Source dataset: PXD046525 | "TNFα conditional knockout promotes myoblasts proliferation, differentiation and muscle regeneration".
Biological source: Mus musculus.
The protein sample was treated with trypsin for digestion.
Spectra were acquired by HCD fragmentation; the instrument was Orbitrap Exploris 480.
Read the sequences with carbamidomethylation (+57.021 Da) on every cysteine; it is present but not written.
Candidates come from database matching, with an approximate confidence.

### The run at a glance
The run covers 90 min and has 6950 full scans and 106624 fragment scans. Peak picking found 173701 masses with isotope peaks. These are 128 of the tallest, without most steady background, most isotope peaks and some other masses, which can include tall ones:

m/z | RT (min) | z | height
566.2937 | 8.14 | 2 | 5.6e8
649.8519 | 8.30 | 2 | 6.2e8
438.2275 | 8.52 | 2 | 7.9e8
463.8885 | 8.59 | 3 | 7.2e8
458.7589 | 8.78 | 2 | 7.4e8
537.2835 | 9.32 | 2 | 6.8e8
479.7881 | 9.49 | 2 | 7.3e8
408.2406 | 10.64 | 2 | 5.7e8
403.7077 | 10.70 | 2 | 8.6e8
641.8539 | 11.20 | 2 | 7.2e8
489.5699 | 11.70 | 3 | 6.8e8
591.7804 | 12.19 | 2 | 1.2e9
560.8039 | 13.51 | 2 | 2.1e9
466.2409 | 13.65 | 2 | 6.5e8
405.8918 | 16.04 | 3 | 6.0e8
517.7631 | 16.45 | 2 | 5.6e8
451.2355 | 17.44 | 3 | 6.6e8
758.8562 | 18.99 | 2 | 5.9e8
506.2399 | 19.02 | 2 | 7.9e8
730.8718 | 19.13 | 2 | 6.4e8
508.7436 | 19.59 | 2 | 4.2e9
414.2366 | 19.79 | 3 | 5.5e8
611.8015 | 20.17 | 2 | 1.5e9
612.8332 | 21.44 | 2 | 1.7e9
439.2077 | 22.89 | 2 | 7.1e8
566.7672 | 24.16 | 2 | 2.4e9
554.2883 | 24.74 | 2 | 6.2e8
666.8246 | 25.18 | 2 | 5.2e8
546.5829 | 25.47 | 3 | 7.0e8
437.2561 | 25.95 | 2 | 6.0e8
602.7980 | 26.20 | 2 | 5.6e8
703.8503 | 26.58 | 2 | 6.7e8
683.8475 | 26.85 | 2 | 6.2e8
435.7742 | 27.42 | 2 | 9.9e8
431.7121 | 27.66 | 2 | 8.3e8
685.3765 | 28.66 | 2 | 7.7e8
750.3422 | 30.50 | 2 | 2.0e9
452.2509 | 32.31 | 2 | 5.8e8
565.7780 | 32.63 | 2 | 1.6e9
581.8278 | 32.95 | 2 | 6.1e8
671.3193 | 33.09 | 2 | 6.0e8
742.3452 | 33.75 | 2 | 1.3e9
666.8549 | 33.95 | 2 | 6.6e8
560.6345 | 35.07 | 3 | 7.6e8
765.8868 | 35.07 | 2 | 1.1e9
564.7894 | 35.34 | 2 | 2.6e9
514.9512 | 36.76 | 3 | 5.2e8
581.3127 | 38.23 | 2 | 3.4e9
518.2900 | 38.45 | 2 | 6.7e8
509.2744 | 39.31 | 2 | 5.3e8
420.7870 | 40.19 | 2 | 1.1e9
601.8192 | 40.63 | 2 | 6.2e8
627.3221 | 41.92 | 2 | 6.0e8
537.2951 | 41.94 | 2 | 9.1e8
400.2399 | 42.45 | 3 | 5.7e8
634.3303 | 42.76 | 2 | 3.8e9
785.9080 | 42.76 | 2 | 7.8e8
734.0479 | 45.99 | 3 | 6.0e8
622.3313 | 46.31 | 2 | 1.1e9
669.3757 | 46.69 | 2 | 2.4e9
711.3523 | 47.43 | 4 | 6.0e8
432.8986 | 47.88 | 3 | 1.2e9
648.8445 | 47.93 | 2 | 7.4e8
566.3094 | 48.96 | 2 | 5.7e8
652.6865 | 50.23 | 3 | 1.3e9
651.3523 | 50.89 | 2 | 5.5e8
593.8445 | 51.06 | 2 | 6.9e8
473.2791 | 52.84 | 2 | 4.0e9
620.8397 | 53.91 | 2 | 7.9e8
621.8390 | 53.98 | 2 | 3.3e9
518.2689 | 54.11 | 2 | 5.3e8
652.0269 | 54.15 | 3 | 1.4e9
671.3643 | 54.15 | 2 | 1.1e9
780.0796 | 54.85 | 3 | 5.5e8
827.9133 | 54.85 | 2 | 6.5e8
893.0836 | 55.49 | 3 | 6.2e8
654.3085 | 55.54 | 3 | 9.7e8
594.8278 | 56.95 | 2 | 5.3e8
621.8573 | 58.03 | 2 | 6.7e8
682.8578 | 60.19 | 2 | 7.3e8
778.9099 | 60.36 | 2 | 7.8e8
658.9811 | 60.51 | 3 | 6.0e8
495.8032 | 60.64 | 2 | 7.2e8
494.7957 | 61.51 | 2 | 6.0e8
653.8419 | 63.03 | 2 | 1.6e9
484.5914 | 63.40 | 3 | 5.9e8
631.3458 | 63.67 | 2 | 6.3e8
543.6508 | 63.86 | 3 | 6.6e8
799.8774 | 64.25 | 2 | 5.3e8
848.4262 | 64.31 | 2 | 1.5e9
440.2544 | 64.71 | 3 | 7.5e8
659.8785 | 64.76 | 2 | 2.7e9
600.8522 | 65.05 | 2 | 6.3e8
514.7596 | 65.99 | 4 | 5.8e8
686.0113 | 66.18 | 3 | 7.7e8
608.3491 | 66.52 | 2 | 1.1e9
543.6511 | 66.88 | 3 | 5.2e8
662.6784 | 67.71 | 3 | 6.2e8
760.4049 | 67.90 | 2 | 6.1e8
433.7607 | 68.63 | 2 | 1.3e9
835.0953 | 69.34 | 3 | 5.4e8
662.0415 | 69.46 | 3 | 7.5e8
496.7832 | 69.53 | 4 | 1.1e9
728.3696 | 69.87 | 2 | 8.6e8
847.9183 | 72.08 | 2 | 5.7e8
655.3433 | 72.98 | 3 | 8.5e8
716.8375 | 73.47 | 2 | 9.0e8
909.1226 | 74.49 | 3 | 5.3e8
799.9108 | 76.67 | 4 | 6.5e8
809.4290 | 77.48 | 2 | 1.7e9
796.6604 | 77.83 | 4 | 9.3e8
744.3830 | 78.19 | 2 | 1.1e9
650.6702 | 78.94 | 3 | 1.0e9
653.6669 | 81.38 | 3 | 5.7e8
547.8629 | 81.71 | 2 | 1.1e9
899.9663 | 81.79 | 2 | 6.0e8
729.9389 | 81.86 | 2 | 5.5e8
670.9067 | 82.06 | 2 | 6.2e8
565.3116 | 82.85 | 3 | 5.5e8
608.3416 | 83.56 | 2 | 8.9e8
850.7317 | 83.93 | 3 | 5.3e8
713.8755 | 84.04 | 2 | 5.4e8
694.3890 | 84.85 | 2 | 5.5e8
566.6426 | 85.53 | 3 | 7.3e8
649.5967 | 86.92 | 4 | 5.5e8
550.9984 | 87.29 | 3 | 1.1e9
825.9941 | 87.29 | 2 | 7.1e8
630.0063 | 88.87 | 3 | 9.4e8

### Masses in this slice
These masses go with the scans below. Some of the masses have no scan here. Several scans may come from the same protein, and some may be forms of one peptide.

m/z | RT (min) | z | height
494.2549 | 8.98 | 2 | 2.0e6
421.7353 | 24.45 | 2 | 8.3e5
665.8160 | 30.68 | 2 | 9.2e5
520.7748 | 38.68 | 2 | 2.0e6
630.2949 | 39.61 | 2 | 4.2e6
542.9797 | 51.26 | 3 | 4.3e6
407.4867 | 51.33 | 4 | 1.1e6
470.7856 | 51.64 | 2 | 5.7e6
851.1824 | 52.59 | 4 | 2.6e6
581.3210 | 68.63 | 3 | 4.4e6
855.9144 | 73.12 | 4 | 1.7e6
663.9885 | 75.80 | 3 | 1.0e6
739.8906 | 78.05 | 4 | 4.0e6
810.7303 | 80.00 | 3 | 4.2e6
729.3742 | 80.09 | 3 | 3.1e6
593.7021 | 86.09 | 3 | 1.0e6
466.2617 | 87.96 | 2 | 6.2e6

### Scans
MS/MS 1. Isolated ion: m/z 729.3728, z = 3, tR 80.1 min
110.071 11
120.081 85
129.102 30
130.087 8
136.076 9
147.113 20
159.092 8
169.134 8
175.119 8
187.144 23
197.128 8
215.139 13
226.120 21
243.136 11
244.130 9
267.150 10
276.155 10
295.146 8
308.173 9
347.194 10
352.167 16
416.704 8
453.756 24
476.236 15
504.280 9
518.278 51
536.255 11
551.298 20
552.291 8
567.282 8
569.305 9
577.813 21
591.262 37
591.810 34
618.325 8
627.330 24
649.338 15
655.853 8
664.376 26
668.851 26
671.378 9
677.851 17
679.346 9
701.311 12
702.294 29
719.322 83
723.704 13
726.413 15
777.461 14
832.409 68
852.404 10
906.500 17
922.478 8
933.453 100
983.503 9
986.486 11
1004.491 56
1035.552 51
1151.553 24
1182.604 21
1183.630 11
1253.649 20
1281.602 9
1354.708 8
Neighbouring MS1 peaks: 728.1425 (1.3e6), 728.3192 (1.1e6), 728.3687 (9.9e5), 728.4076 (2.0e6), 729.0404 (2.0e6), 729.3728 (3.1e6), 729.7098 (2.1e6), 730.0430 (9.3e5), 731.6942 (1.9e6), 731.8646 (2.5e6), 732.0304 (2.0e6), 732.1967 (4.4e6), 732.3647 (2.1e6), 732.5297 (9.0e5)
Matches:
1) DKLGHILEEFATLQDEAEK - 0.99
Source protein: N-alpha-acetyltransferase 35, NatC auxiliary subunit (Naa35, Q6PHQ8)
Fragment ions: y8 at 933.453; F immonium at 120.081; y6 at 719.322; y7 at 832.409; y9 at 1004.491; b9^2 at 518.278; b9 at 1035.552; y5 at 591.262; b10^2 at 591.810; y1-18 at 129.102; y6-17 at 702.294; b6 at 664.376; b12-18^2 at 668.851; y10 at 1151.553; b8^2 at 453.756; b11^2 at 627.330; int TL-28 at 187.144; b2-18 at 226.120; b10 at 1182.604; y1 at 147.113; b5 at 551.298; b11 at 1253.649; b8 at 906.500; b12^2 at 677.851; y4 at 476.236; b7 at 777.461; int TL at 215.139; parent-17^3 at 723.704; y6-18 at 701.311; y9-18 at 986.486; H immonium at 110.071; int LE at 243.136; y2 at 276.155; b5-18^2 at 267.150; y3 at 347.194; b2 at 244.130; int LGH at 308.173; b12 at 1354.708; y10-18^2 at 567.282; y7^2 at 416.704; int TL-18 at 197.128; b11-18^2 at 618.325; y1-17 at 130.087

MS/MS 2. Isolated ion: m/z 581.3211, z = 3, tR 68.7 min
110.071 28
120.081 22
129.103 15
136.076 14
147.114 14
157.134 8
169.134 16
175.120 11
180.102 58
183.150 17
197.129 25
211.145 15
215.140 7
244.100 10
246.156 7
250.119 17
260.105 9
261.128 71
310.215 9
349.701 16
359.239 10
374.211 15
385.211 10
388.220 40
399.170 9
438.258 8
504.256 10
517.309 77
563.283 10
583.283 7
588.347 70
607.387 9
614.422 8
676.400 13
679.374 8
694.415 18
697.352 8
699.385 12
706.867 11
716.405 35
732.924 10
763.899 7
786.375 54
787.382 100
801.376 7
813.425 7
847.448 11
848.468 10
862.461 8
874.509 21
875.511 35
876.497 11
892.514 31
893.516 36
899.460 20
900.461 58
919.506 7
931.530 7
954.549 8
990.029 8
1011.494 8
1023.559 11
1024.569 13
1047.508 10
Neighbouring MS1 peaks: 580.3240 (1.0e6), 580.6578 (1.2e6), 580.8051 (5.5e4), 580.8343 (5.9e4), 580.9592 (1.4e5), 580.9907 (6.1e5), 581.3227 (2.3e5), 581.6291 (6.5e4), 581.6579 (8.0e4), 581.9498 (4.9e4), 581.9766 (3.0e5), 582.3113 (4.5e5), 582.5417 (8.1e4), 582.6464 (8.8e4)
Matches: no confident match
Part of the spectrum fits: VPLPSLSPTMQAGTIAR (3+, m/z 580.32): y1 at 175.120; b2 at 197.129; y2 at 246.156; b3 at 310.215; y3 at 359.239; y5 at 517.309; y6 at 588.347; b7 at 694.415; y7 at 716.405; y8 at 847.448; b9 at 892.514; b10 at 1023.559

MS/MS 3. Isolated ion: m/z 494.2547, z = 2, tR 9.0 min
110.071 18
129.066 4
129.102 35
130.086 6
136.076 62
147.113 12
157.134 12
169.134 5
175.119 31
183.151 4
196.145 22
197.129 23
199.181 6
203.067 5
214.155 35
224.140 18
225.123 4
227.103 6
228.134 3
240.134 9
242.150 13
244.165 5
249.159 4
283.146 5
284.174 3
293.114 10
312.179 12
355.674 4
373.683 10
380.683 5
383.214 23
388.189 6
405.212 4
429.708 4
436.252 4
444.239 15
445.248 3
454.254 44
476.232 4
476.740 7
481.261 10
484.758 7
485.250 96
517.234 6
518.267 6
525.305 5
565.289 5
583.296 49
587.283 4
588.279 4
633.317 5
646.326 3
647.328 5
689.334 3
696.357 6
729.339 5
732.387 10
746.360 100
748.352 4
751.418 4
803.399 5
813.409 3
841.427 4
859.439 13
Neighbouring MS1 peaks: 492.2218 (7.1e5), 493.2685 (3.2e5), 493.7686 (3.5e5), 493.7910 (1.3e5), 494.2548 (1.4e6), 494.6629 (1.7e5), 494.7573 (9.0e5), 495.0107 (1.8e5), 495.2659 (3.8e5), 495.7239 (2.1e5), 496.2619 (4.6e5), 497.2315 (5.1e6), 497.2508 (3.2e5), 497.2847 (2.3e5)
Matches:
1) QLYEAAHR - 0.99
Source protein: Malonyl-CoA-acyl carrier protein transacylase, mitochondrial (Mcat, Q8R3F5)
Fragment ions: y6 at 746.360; parent-18^2 at 485.250; Y immonium at 136.076; y5 at 583.296; y4 at 454.254; a2 at 214.155; y1 at 175.119; y3 at 383.214; H immonium at 110.071; b2-18 at 224.140; b2 at 242.150; y7 at 859.439; y2 at 312.179; int YE at 293.114; y6^2 at 373.683; b4-17 at 517.234; b3-17 at 388.189; y6-17 at 729.339; y5-18 at 565.289; y5-18^2 at 283.146; b2-17 at 225.123; b5-18 at 587.283; y7-18 at 841.427; b3 at 405.212

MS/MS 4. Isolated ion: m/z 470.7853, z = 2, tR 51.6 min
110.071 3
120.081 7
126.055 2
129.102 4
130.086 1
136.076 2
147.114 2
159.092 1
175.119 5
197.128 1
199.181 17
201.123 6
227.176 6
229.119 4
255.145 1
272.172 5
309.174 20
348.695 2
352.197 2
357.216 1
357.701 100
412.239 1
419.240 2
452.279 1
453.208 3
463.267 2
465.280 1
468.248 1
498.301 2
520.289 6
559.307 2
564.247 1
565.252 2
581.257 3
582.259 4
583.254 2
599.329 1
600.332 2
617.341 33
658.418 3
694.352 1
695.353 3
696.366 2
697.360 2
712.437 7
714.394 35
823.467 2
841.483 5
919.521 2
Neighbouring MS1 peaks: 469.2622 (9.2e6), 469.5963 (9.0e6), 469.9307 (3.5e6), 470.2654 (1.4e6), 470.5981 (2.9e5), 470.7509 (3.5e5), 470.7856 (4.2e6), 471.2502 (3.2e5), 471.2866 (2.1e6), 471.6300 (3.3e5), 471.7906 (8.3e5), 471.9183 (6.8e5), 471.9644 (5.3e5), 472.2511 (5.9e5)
Matches:
1) LLPPTFPR - 0.99
Source protein: N-alpha-acetyltransferase 35, NatC auxiliary subunit (Naa35, Q6PHQ8)
Fragment ions: y6^2 at 357.701; y6 at 714.394; y5 at 617.341; y5^2 at 309.174; a2 at 199.181; F immonium at 120.081; b2 at 227.176; y4 at 520.289; y1 at 175.119; y2 at 272.172; y6-18^2 at 348.695; y3 at 419.240; y2-17 at 255.145; y5-18 at 599.329

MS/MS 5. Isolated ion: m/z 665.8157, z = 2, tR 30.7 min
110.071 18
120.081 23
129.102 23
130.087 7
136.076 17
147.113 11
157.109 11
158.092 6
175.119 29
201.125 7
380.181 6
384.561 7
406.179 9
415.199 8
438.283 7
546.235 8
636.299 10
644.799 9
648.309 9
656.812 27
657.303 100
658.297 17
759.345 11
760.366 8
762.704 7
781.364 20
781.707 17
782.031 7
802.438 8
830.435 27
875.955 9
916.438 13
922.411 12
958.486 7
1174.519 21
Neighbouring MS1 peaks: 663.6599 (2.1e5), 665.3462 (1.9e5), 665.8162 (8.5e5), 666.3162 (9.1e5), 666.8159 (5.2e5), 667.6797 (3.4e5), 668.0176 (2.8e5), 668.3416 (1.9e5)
Matches:
1) REEMVNYFSR - 0.99
Source protein: N-alpha-acetyltransferase 35, NatC auxiliary subunit (Naa35, Q6PHQ8)
Fragment ions: parent-17^2 at 657.303; y1 at 175.119; parent-18^2 at 656.812; F immonium at 120.081; y9 at 1174.519; Y immonium at 136.076; y7 at 916.438; b7 at 922.411; b6 at 759.345; y1-18 at 157.109; b4 at 546.235; b3 at 415.199; y1-17 at 158.092; b6^2 at 380.181

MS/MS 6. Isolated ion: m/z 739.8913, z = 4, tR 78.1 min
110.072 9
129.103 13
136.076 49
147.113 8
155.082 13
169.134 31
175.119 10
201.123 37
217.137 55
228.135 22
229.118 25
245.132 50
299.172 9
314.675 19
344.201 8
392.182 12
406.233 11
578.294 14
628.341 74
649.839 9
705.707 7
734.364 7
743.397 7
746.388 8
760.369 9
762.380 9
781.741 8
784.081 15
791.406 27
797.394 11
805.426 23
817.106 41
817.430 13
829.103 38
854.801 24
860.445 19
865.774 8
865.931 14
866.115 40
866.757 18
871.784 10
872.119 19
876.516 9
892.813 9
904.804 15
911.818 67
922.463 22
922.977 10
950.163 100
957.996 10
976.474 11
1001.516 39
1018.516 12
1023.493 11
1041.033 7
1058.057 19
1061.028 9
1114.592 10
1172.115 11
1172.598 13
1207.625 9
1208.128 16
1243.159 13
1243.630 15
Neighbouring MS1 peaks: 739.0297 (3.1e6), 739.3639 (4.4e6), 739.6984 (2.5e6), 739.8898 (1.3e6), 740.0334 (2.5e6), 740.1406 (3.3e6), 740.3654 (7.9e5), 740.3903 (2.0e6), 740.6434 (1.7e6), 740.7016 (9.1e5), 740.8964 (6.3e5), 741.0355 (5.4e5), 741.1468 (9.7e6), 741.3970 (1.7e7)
Matches:
1) LMVQAADLLSAIHTSLHHGIQAQN[Deamidated]GTTK - 0.90
Source protein: N-alpha-acetyltransferase 35, NatC auxiliary subunit (Naa35, Q6PHQ8)
Fragment ions: a2 at 217.137; b2 at 245.132; y19^2 at 1001.516; y24^3 at 829.103; y23^3 at 805.426; y17^2 at 922.463; y20^2 at 1058.057; y25^3 13C at 872.119; y23^2 13C at 1208.128; y26^3 at 904.804; y16^2 at 865.931; y11^2 at 578.294; y1-18 at 129.103; y24^2 at 1243.159; y10 at 1018.516; y4 at 406.233; y22^2 at 1172.115; y15^2 at 797.394; y25^3 at 871.784; y18^2 at 957.996; y21^2 at 1114.592; y23^2 at 1207.625; H immonium at 110.072; int VQA at 299.172; y1 at 147.113; b21^3 at 746.388; y22^3 at 781.741; b3 at 344.201; y20^3 at 705.707; y21^3 at 743.397

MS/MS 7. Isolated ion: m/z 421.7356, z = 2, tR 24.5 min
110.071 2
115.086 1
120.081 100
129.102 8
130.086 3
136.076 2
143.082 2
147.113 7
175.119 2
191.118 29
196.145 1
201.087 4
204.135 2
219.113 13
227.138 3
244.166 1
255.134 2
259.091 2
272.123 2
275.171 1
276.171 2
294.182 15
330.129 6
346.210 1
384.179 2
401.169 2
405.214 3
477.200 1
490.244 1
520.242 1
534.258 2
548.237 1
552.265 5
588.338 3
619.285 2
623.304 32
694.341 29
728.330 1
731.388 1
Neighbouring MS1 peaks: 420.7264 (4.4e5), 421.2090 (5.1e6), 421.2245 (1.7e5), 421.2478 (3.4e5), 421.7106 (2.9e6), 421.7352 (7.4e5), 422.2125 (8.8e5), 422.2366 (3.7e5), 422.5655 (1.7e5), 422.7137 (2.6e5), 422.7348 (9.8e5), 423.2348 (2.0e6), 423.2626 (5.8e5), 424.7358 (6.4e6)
Matches:
1) [Delta:H(2)C(2)]-VEEIAAGK - 0.40
2) something else - 0.60
Source protein: Large ribosomal subunit protein eL20 (Rpl18a, P62717), if the peptide is right
Fragment ions: y1-18 at 129.102; y1 at 147.113; y6 at 588.338; a2 at 227.138; y1-17 at 130.086; b2 at 255.134; y2 at 204.135; b3 at 384.179; y3 at 275.171; y4 at 346.210

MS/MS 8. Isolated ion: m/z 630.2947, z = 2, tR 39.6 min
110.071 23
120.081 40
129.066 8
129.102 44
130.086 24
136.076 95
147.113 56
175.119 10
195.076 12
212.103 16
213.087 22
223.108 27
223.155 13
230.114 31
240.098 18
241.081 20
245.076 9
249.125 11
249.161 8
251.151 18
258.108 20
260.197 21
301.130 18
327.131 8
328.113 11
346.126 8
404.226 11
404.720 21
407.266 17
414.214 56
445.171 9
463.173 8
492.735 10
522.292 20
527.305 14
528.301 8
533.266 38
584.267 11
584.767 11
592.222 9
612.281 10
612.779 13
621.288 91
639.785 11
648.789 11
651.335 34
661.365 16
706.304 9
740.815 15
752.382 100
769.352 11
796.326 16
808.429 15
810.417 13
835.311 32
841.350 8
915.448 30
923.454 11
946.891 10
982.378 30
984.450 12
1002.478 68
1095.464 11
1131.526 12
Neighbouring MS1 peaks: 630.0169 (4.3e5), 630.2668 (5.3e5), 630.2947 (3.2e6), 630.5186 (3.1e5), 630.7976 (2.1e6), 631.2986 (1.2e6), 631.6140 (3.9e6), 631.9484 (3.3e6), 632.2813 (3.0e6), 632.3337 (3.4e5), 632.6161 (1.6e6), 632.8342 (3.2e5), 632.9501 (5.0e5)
Matches:
1) QESYTEDFIK - 0.99
Source protein: Small ribosomal subunit protein uS9m (Mrps9, Q9D7N3)
Fragment ions: y6 at 752.382; Y immonium at 136.076; parent-18^2 at 621.288; y8 at 1002.478; y1 at 147.113; y1-18 at 129.102; F immonium at 120.081; y5 at 651.335; b7-18 at 835.311; a2 at 230.114; y7 at 915.448; b8-18 at 982.378; y1-17 at 130.086; y2 at 260.197; b2 at 258.108; b2-17 at 241.081; y4 at 522.292; b2-18 at 240.098; y3 at 407.266; y9 at 1131.526; b9-18 at 1095.464; b3-17 at 328.113; y8-18^2 at 492.735; int ED at 245.076; b5-17 at 592.222; b3-18 at 327.131; int TED at 346.126

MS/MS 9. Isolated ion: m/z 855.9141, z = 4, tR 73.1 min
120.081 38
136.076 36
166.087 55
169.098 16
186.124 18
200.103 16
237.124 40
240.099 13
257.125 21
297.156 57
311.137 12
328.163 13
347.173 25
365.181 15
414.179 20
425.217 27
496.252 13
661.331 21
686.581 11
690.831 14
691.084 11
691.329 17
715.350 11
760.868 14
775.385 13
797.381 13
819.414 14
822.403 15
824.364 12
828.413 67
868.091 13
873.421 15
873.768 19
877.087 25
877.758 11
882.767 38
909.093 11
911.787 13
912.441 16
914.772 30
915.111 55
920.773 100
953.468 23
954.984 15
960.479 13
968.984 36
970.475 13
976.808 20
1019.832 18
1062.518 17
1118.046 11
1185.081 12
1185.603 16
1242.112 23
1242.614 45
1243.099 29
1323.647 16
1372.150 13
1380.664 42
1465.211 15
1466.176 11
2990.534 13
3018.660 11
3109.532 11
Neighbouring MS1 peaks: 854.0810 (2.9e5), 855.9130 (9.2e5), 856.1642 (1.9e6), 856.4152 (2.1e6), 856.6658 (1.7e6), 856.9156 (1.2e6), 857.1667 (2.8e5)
Matches:
1) EFHLEYDKLEERPHLPSTFNYNPAQQAF - 0.90
Source protein: CCR4-NOT transcription complex subunit 2 (Cnot2, Q8C5L3)
Fragment ions: b22^3 at 920.773; b20^3 at 828.413; int PAQ at 297.156; y1 at 166.087; b20^2 13C at 1242.614; b22^2 at 1380.664; y2 at 237.124; b21^3 at 882.767; F immonium at 120.081; b15^2 at 968.984; Y immonium at 136.076; int PAQQ at 425.217; y3-18 at 347.173; b20^2 at 1242.112; int QQ at 257.125; y6 at 661.331; b3 at 414.179; b24^3 at 976.808; b14^2 at 912.441; int PA at 169.098; int AQ at 200.103; b21^2 at 1323.647; y3 at 365.181; y7 at 775.385; b15-17^2 at 960.479; int AQQ at 328.163; b22-17^2 at 1372.150; y22^3 at 868.091; int PAQQA at 496.252; b19^2 at 1185.081

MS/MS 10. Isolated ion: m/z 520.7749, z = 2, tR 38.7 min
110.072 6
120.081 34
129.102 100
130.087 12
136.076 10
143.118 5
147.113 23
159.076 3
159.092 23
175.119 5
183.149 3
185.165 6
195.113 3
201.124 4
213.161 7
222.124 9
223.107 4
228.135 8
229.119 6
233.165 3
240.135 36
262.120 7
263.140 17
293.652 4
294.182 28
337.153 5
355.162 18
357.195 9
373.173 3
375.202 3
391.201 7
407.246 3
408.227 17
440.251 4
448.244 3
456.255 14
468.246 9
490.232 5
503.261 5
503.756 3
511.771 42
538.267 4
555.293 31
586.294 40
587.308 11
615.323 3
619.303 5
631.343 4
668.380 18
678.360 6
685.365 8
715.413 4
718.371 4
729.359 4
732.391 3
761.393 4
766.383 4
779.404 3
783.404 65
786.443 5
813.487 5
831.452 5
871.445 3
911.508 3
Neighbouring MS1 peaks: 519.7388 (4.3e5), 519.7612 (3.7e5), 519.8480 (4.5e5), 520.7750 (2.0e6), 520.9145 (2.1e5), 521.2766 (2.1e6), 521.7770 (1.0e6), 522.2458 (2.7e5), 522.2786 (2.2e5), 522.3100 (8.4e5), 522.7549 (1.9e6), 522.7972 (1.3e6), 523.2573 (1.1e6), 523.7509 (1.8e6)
Matches:
1) EKDLFNFK - 0.99
Source protein: E3 ubiquitin-protein ligase BRE1A (Rnf20, Q5DTM8)
Fragment ions: y1-18 at 129.102; y6 at 783.404; parent-18^2 at 511.771; b2-18 at 240.135; F immonium at 120.081; y4 at 555.293; y2 at 294.182; y1 at 147.113; y5 at 668.380; b3-18 at 355.162; y3 at 408.227; y7^2 at 456.255; y1-17 at 130.087; b4-18 at 468.246; y3-17 at 391.201; int FN at 262.120; int DL at 229.119; int DLFN at 490.232; y4-17 at 538.267; int DL-28 at 201.124; b6-18 at 729.359; y6-17 at 766.383; b5-18 at 615.323; b3 at 373.173; y7 at 911.508; int LFN at 375.202

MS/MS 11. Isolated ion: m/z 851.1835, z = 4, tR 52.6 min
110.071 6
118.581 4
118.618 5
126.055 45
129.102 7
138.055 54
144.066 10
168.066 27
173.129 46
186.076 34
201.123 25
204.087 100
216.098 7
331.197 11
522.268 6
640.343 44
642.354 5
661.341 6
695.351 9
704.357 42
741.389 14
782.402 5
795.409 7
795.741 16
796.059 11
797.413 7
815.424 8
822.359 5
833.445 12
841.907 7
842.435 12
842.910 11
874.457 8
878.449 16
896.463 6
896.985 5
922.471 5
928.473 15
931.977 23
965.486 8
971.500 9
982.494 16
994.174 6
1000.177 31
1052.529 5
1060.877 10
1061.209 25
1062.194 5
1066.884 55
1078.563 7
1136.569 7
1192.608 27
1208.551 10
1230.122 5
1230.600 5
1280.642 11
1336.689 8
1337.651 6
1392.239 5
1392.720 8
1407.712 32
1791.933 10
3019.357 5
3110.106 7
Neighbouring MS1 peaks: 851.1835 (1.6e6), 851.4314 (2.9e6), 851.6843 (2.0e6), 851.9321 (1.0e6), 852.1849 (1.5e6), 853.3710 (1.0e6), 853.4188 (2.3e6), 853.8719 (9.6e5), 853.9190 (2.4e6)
Matches:
1) SLSQGTQLPSHVTPTTGVPTMSLHTPPSPSR + O-linked sugar of composition HexNAc1 (+203.079 Da) (site open) - 0.90
Source protein: CCR4-NOT transcription complex subunit 2 (Cnot2, Q8C5L3)
Fragment ions: HexNAc oxonium at 204.087; Y0^3 at 1066.884; HexNAc fragment oxonium at 138.055; a2 at 173.129; y6 at 640.343; y13^2 at 704.357; HexNAc-H2O oxonium at 186.076; y13 at 1407.712; y29^3 at 1000.177; HexNAc-2H2O oxonium at 168.066; y23^2 at 1192.608; b2 at 201.123; y18^2 at 931.977; y19^2 at 982.494; y8 at 878.449; y23^3 13C at 795.741; y27^3 at 928.473; y7 at 741.389; b18 at 1791.933; HexNAc fragment oxonium at 144.066; y13-18^2 at 695.351; b13 at 1336.689; b8 at 815.424; b8-18 at 797.413; int SQ at 216.098; y10 at 1078.563; b11 at 1136.569; y23^3 at 795.409; H immonium at 110.071; b18^2 at 896.463; int PSHVT at 522.268; y15^2 at 782.402; b21-17^2 at 1052.529

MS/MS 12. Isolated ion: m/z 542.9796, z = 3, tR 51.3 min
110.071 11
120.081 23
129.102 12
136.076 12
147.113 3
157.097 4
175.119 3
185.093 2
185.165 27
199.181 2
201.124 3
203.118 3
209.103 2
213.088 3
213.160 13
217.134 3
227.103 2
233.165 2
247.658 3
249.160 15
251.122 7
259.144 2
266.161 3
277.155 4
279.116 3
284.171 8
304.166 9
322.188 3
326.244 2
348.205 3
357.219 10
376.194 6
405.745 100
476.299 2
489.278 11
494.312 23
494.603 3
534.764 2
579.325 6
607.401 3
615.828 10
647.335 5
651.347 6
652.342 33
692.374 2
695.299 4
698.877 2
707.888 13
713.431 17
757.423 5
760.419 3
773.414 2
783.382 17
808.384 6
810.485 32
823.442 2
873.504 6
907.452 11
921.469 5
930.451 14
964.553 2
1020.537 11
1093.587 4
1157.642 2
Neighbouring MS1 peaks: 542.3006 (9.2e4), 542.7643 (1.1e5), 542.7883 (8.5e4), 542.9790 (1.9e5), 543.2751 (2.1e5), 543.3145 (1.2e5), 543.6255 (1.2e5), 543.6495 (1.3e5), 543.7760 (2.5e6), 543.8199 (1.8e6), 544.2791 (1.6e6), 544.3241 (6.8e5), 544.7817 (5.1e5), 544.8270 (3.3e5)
Matches:
1) LVIAHEDELIPLHK - 0.99
Source protein: Chromodomain-helicase-DNA-binding protein 1 (Chd1, P40201)
Fragment ions: a2 at 185.165; y4 at 494.312; y12^2 at 707.888; b2 at 213.160; y1-18 at 129.102; H immonium at 110.071; b9 at 1020.537; b8 at 907.452; y2 at 284.171; y11^2 at 651.347; y13^2 at 757.423; y9 at 1093.587; y4^2 at 247.658; int PLH at 348.205; y1 at 147.113; y2-18 at 266.161; int IAH at 322.188; y8 at 964.553; b3 at 326.244; y12-18^2 at 698.877; y4-18 at 476.299
Likely also present: GVFMYISNR (2+, m/z 543.78): b2 at 157.097; y1 at 175.119; b3 at 304.166; y3 at 376.194; y4 at 489.278; y5 at 652.342; y6 at 783.382; y7 at 930.451

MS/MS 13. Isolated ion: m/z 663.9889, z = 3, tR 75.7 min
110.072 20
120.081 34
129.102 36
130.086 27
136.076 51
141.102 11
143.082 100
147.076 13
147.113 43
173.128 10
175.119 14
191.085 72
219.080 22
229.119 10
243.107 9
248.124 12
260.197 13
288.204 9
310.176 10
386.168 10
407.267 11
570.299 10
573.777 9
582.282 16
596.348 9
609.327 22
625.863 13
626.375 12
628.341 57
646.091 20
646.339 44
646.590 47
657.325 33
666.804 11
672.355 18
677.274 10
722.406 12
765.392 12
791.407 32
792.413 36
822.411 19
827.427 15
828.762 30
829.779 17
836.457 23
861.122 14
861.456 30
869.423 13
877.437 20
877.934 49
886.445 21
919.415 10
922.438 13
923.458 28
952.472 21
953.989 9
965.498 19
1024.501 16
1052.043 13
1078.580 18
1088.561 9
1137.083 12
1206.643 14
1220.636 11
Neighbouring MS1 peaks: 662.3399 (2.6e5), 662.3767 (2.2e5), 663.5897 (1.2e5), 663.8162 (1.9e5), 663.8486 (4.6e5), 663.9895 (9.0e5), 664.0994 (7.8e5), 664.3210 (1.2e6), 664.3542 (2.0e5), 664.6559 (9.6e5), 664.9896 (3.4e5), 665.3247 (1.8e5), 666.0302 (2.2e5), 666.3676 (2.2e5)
Matches:
1) SMQNWHQLENLSN[Deamidated]FIK - 0.95
Source protein: Calponin-2 (Cnn2, Q08093)
Fragment ions: a2 at 191.085; y14-17^2 at 877.934; y1 at 147.113; y1-18 at 129.102; F immonium at 120.081; y1-17 at 130.086; y7 at 836.457; b2 at 219.080; y5 at 609.327; y14^2 at 886.445; y14-18^2 at 877.437; H immonium at 110.072; y13^2 at 822.411; y8 at 965.498; y9 at 1078.580; y11^2 at 672.355; y10 at 1206.643; y2 at 260.197; b15^2 at 922.438; y6 at 722.406; y12^2 at 765.392; y3 at 407.267

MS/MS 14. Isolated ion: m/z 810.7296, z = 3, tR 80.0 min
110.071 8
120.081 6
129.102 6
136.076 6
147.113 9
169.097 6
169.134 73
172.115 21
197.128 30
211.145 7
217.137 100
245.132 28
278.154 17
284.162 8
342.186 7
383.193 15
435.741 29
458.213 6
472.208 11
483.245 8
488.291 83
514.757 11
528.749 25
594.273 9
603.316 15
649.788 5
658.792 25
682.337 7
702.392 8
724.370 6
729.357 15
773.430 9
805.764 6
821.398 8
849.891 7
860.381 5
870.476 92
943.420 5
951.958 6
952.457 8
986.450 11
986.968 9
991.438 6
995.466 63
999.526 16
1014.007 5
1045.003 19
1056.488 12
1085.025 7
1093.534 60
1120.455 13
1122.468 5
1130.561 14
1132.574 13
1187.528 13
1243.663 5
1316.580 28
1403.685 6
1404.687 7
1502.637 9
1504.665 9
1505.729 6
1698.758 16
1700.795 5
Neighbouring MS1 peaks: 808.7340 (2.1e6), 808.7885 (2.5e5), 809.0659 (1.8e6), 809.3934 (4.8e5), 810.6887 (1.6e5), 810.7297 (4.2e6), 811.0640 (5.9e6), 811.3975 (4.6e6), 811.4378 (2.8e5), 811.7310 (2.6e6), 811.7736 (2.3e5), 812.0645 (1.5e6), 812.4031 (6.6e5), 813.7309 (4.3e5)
Matches:
1) MLPVSGGFHTCLMEPAVDPLMK - 0.99
Source protein: Malonyl-CoA-acyl carrier protein transacylase, mitochondrial (Mcat, Q8R3F5)
Fragment ions: a2 at 217.137; y8 at 870.476; y4 at 488.291; int PV-28 at 169.134; y18^2 at 995.466; y20^2 at 1093.534; int PV at 197.128; y8^2 at 435.741; b2 at 245.132; y19^2 at 1045.003; y2 at 278.154; y9 at 999.526; int PAVD at 383.193; y20^3 at 729.357; y5 at 603.316; y10 at 1130.561; b11 at 1187.528; y18-18^2 at 986.450; y18-17^2 at 986.968; y7 at 773.430; y1 at 147.113; b11^2 at 594.273; H immonium at 110.071; y6 at 702.392; y17^2 13C at 952.457; int PVS at 284.162; y14^2 at 821.398; int LP at 211.145; y12 13C at 1404.687; b3 at 342.186; y20-17^2 at 1085.025; F immonium at 120.081; y1-18 at 129.102; y17^2 at 951.958; y12 at 1403.685; int PA at 169.097; y11 at 1243.663; y17-17^2 at 943.420

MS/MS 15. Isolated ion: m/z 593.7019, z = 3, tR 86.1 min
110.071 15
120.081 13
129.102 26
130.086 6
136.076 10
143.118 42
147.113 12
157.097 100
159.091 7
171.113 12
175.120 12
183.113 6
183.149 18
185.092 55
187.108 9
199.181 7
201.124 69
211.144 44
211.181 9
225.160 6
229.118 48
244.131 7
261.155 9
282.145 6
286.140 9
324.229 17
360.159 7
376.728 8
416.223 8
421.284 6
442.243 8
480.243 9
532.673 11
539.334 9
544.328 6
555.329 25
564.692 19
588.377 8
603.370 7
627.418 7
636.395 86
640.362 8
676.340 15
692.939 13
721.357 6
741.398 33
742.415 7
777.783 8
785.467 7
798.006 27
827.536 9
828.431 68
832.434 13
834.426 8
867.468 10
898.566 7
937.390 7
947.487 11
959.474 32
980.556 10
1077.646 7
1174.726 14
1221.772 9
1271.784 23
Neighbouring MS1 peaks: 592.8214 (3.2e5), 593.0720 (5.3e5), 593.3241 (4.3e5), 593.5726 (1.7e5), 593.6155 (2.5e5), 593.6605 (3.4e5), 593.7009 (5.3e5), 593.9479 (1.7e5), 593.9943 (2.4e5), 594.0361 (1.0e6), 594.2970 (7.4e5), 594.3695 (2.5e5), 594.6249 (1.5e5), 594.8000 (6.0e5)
Matches:
1) SPPILPPHLLQVILNK - 0.99
Source protein: 5'-AMP-activated protein kinase subunit beta-2 (Prkab2, Q6PAM0)
Fragment ions: a2 at 157.097; y11^2 at 636.395; b2 at 185.092; y14^2 at 798.006; y1-18 at 129.102; y11 at 1271.784; y15^3 at 564.692; int PIL at 324.229; H immonium at 110.071; y10 at 1174.726; y12^2 at 692.939; y1 at 147.113; y7 at 827.536; y2 at 261.155; y2-17 at 244.131; int PPIL at 421.284; b3 at 282.145; y1-17 at 130.086

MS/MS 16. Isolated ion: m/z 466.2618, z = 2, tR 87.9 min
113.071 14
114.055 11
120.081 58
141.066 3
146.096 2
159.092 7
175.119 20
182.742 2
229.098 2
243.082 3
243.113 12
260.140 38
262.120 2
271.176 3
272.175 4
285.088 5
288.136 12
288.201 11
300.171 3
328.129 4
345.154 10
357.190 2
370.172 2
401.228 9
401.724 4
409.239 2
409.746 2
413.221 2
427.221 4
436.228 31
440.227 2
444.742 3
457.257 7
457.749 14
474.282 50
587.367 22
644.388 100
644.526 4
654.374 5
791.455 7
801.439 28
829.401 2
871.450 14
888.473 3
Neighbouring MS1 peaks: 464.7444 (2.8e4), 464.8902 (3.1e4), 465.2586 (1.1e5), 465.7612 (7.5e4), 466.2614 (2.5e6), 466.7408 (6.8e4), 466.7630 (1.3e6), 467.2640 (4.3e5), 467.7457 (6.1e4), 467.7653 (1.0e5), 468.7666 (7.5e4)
Matches:
1) [Delta:H(2)C(2)]-NFGIWLR - 0.85
2) something else - 0.15
Source protein: Large ribosomal subunit protein eL20 (Rpl18a, P62717)
Fragment ions: y5 at 644.388; F immonium at 120.081; y3 at 474.282; a2 at 260.140; y4 at 587.367; y1 at 175.119; parent-17^2 at 457.749; a1 at 113.071; b2 at 288.136; y2 at 288.201; b3 at 345.154; parent-18^2 at 457.257; W immonium at 159.092; y6 at 791.455; int IW-28 at 272.175; b3-17 at 328.129; int IW at 300.171; y2-17 at 271.176; b1 at 141.066; int GIW at 357.190; b4-18 at 440.227

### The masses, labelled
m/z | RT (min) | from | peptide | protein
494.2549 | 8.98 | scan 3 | QLYEAAHR | Mcat
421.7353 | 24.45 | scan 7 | [Delta:H(2)C(2)]-VEEIAAGK (only a guess) | Rpl18a, if the peptide is right
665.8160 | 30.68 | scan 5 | REEMVNYFSR | Naa35
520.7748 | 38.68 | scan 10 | EKDLFNFK | Rnf20
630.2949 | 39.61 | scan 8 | QESYTEDFIK | Mrps9
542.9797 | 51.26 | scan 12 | LVIAHEDELIPLHK | Chd1
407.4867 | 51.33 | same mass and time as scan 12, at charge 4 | LVIAHEDELIPLHK | Chd1
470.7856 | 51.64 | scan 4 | LLPPTFPR | Naa35
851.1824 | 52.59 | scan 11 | SLSQGTQLPSHVTPTTGVPTMSLHTPPSPSR with O-linked sugar of composition HexNAc1 (+203.079 Da) (unlocalised) | Cnot2
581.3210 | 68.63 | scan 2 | unknown | -
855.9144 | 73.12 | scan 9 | EFHLEYDKLEERPHLPSTFNYNPAQQAF | Cnot2
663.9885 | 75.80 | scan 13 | SMQNWHQLENLSN[Deamidated]FIK | Cnn2
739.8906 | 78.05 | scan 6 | LMVQAADLLSAIHTSLHHGIQAQN[Deamidated]GTTK | Naa35
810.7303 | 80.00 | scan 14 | MLPVSGGFHTCLMEPAVDPLMK | Mcat
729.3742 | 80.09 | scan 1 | DKLGHILEEFATLQDEAEK | Naa35
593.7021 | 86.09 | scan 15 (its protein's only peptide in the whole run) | SPPILPPHLLQVILNK | Prkab2 (rests on one peptide)
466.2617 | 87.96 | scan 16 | [Delta:H(2)C(2)]-NFGIWLR | Rpl18a

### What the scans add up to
- Scans 1, 4, 5 and 6: 4 peptides of N-alpha-acetyltransferase 35, NatC auxiliary subunit (Naa35, Q6PHQ8). These scans cover residues 264-291, 308-315, 322-331 and 448-466 of its 725 residues.
- Scans 3 and 14: 2 peptides of Malonyl-CoA-acyl carrier protein transacylase, mitochondrial (Mcat, Q8R3F5). These scans cover residues 87-94 and 260-281 of its 381 residues.
- Scans 9 and 11: 2 peptides of CCR4-NOT transcription complex subunit 2 (Cnot2, Q8C5L3). These scans cover residues 99-129 and 513-540 of its 540 residues.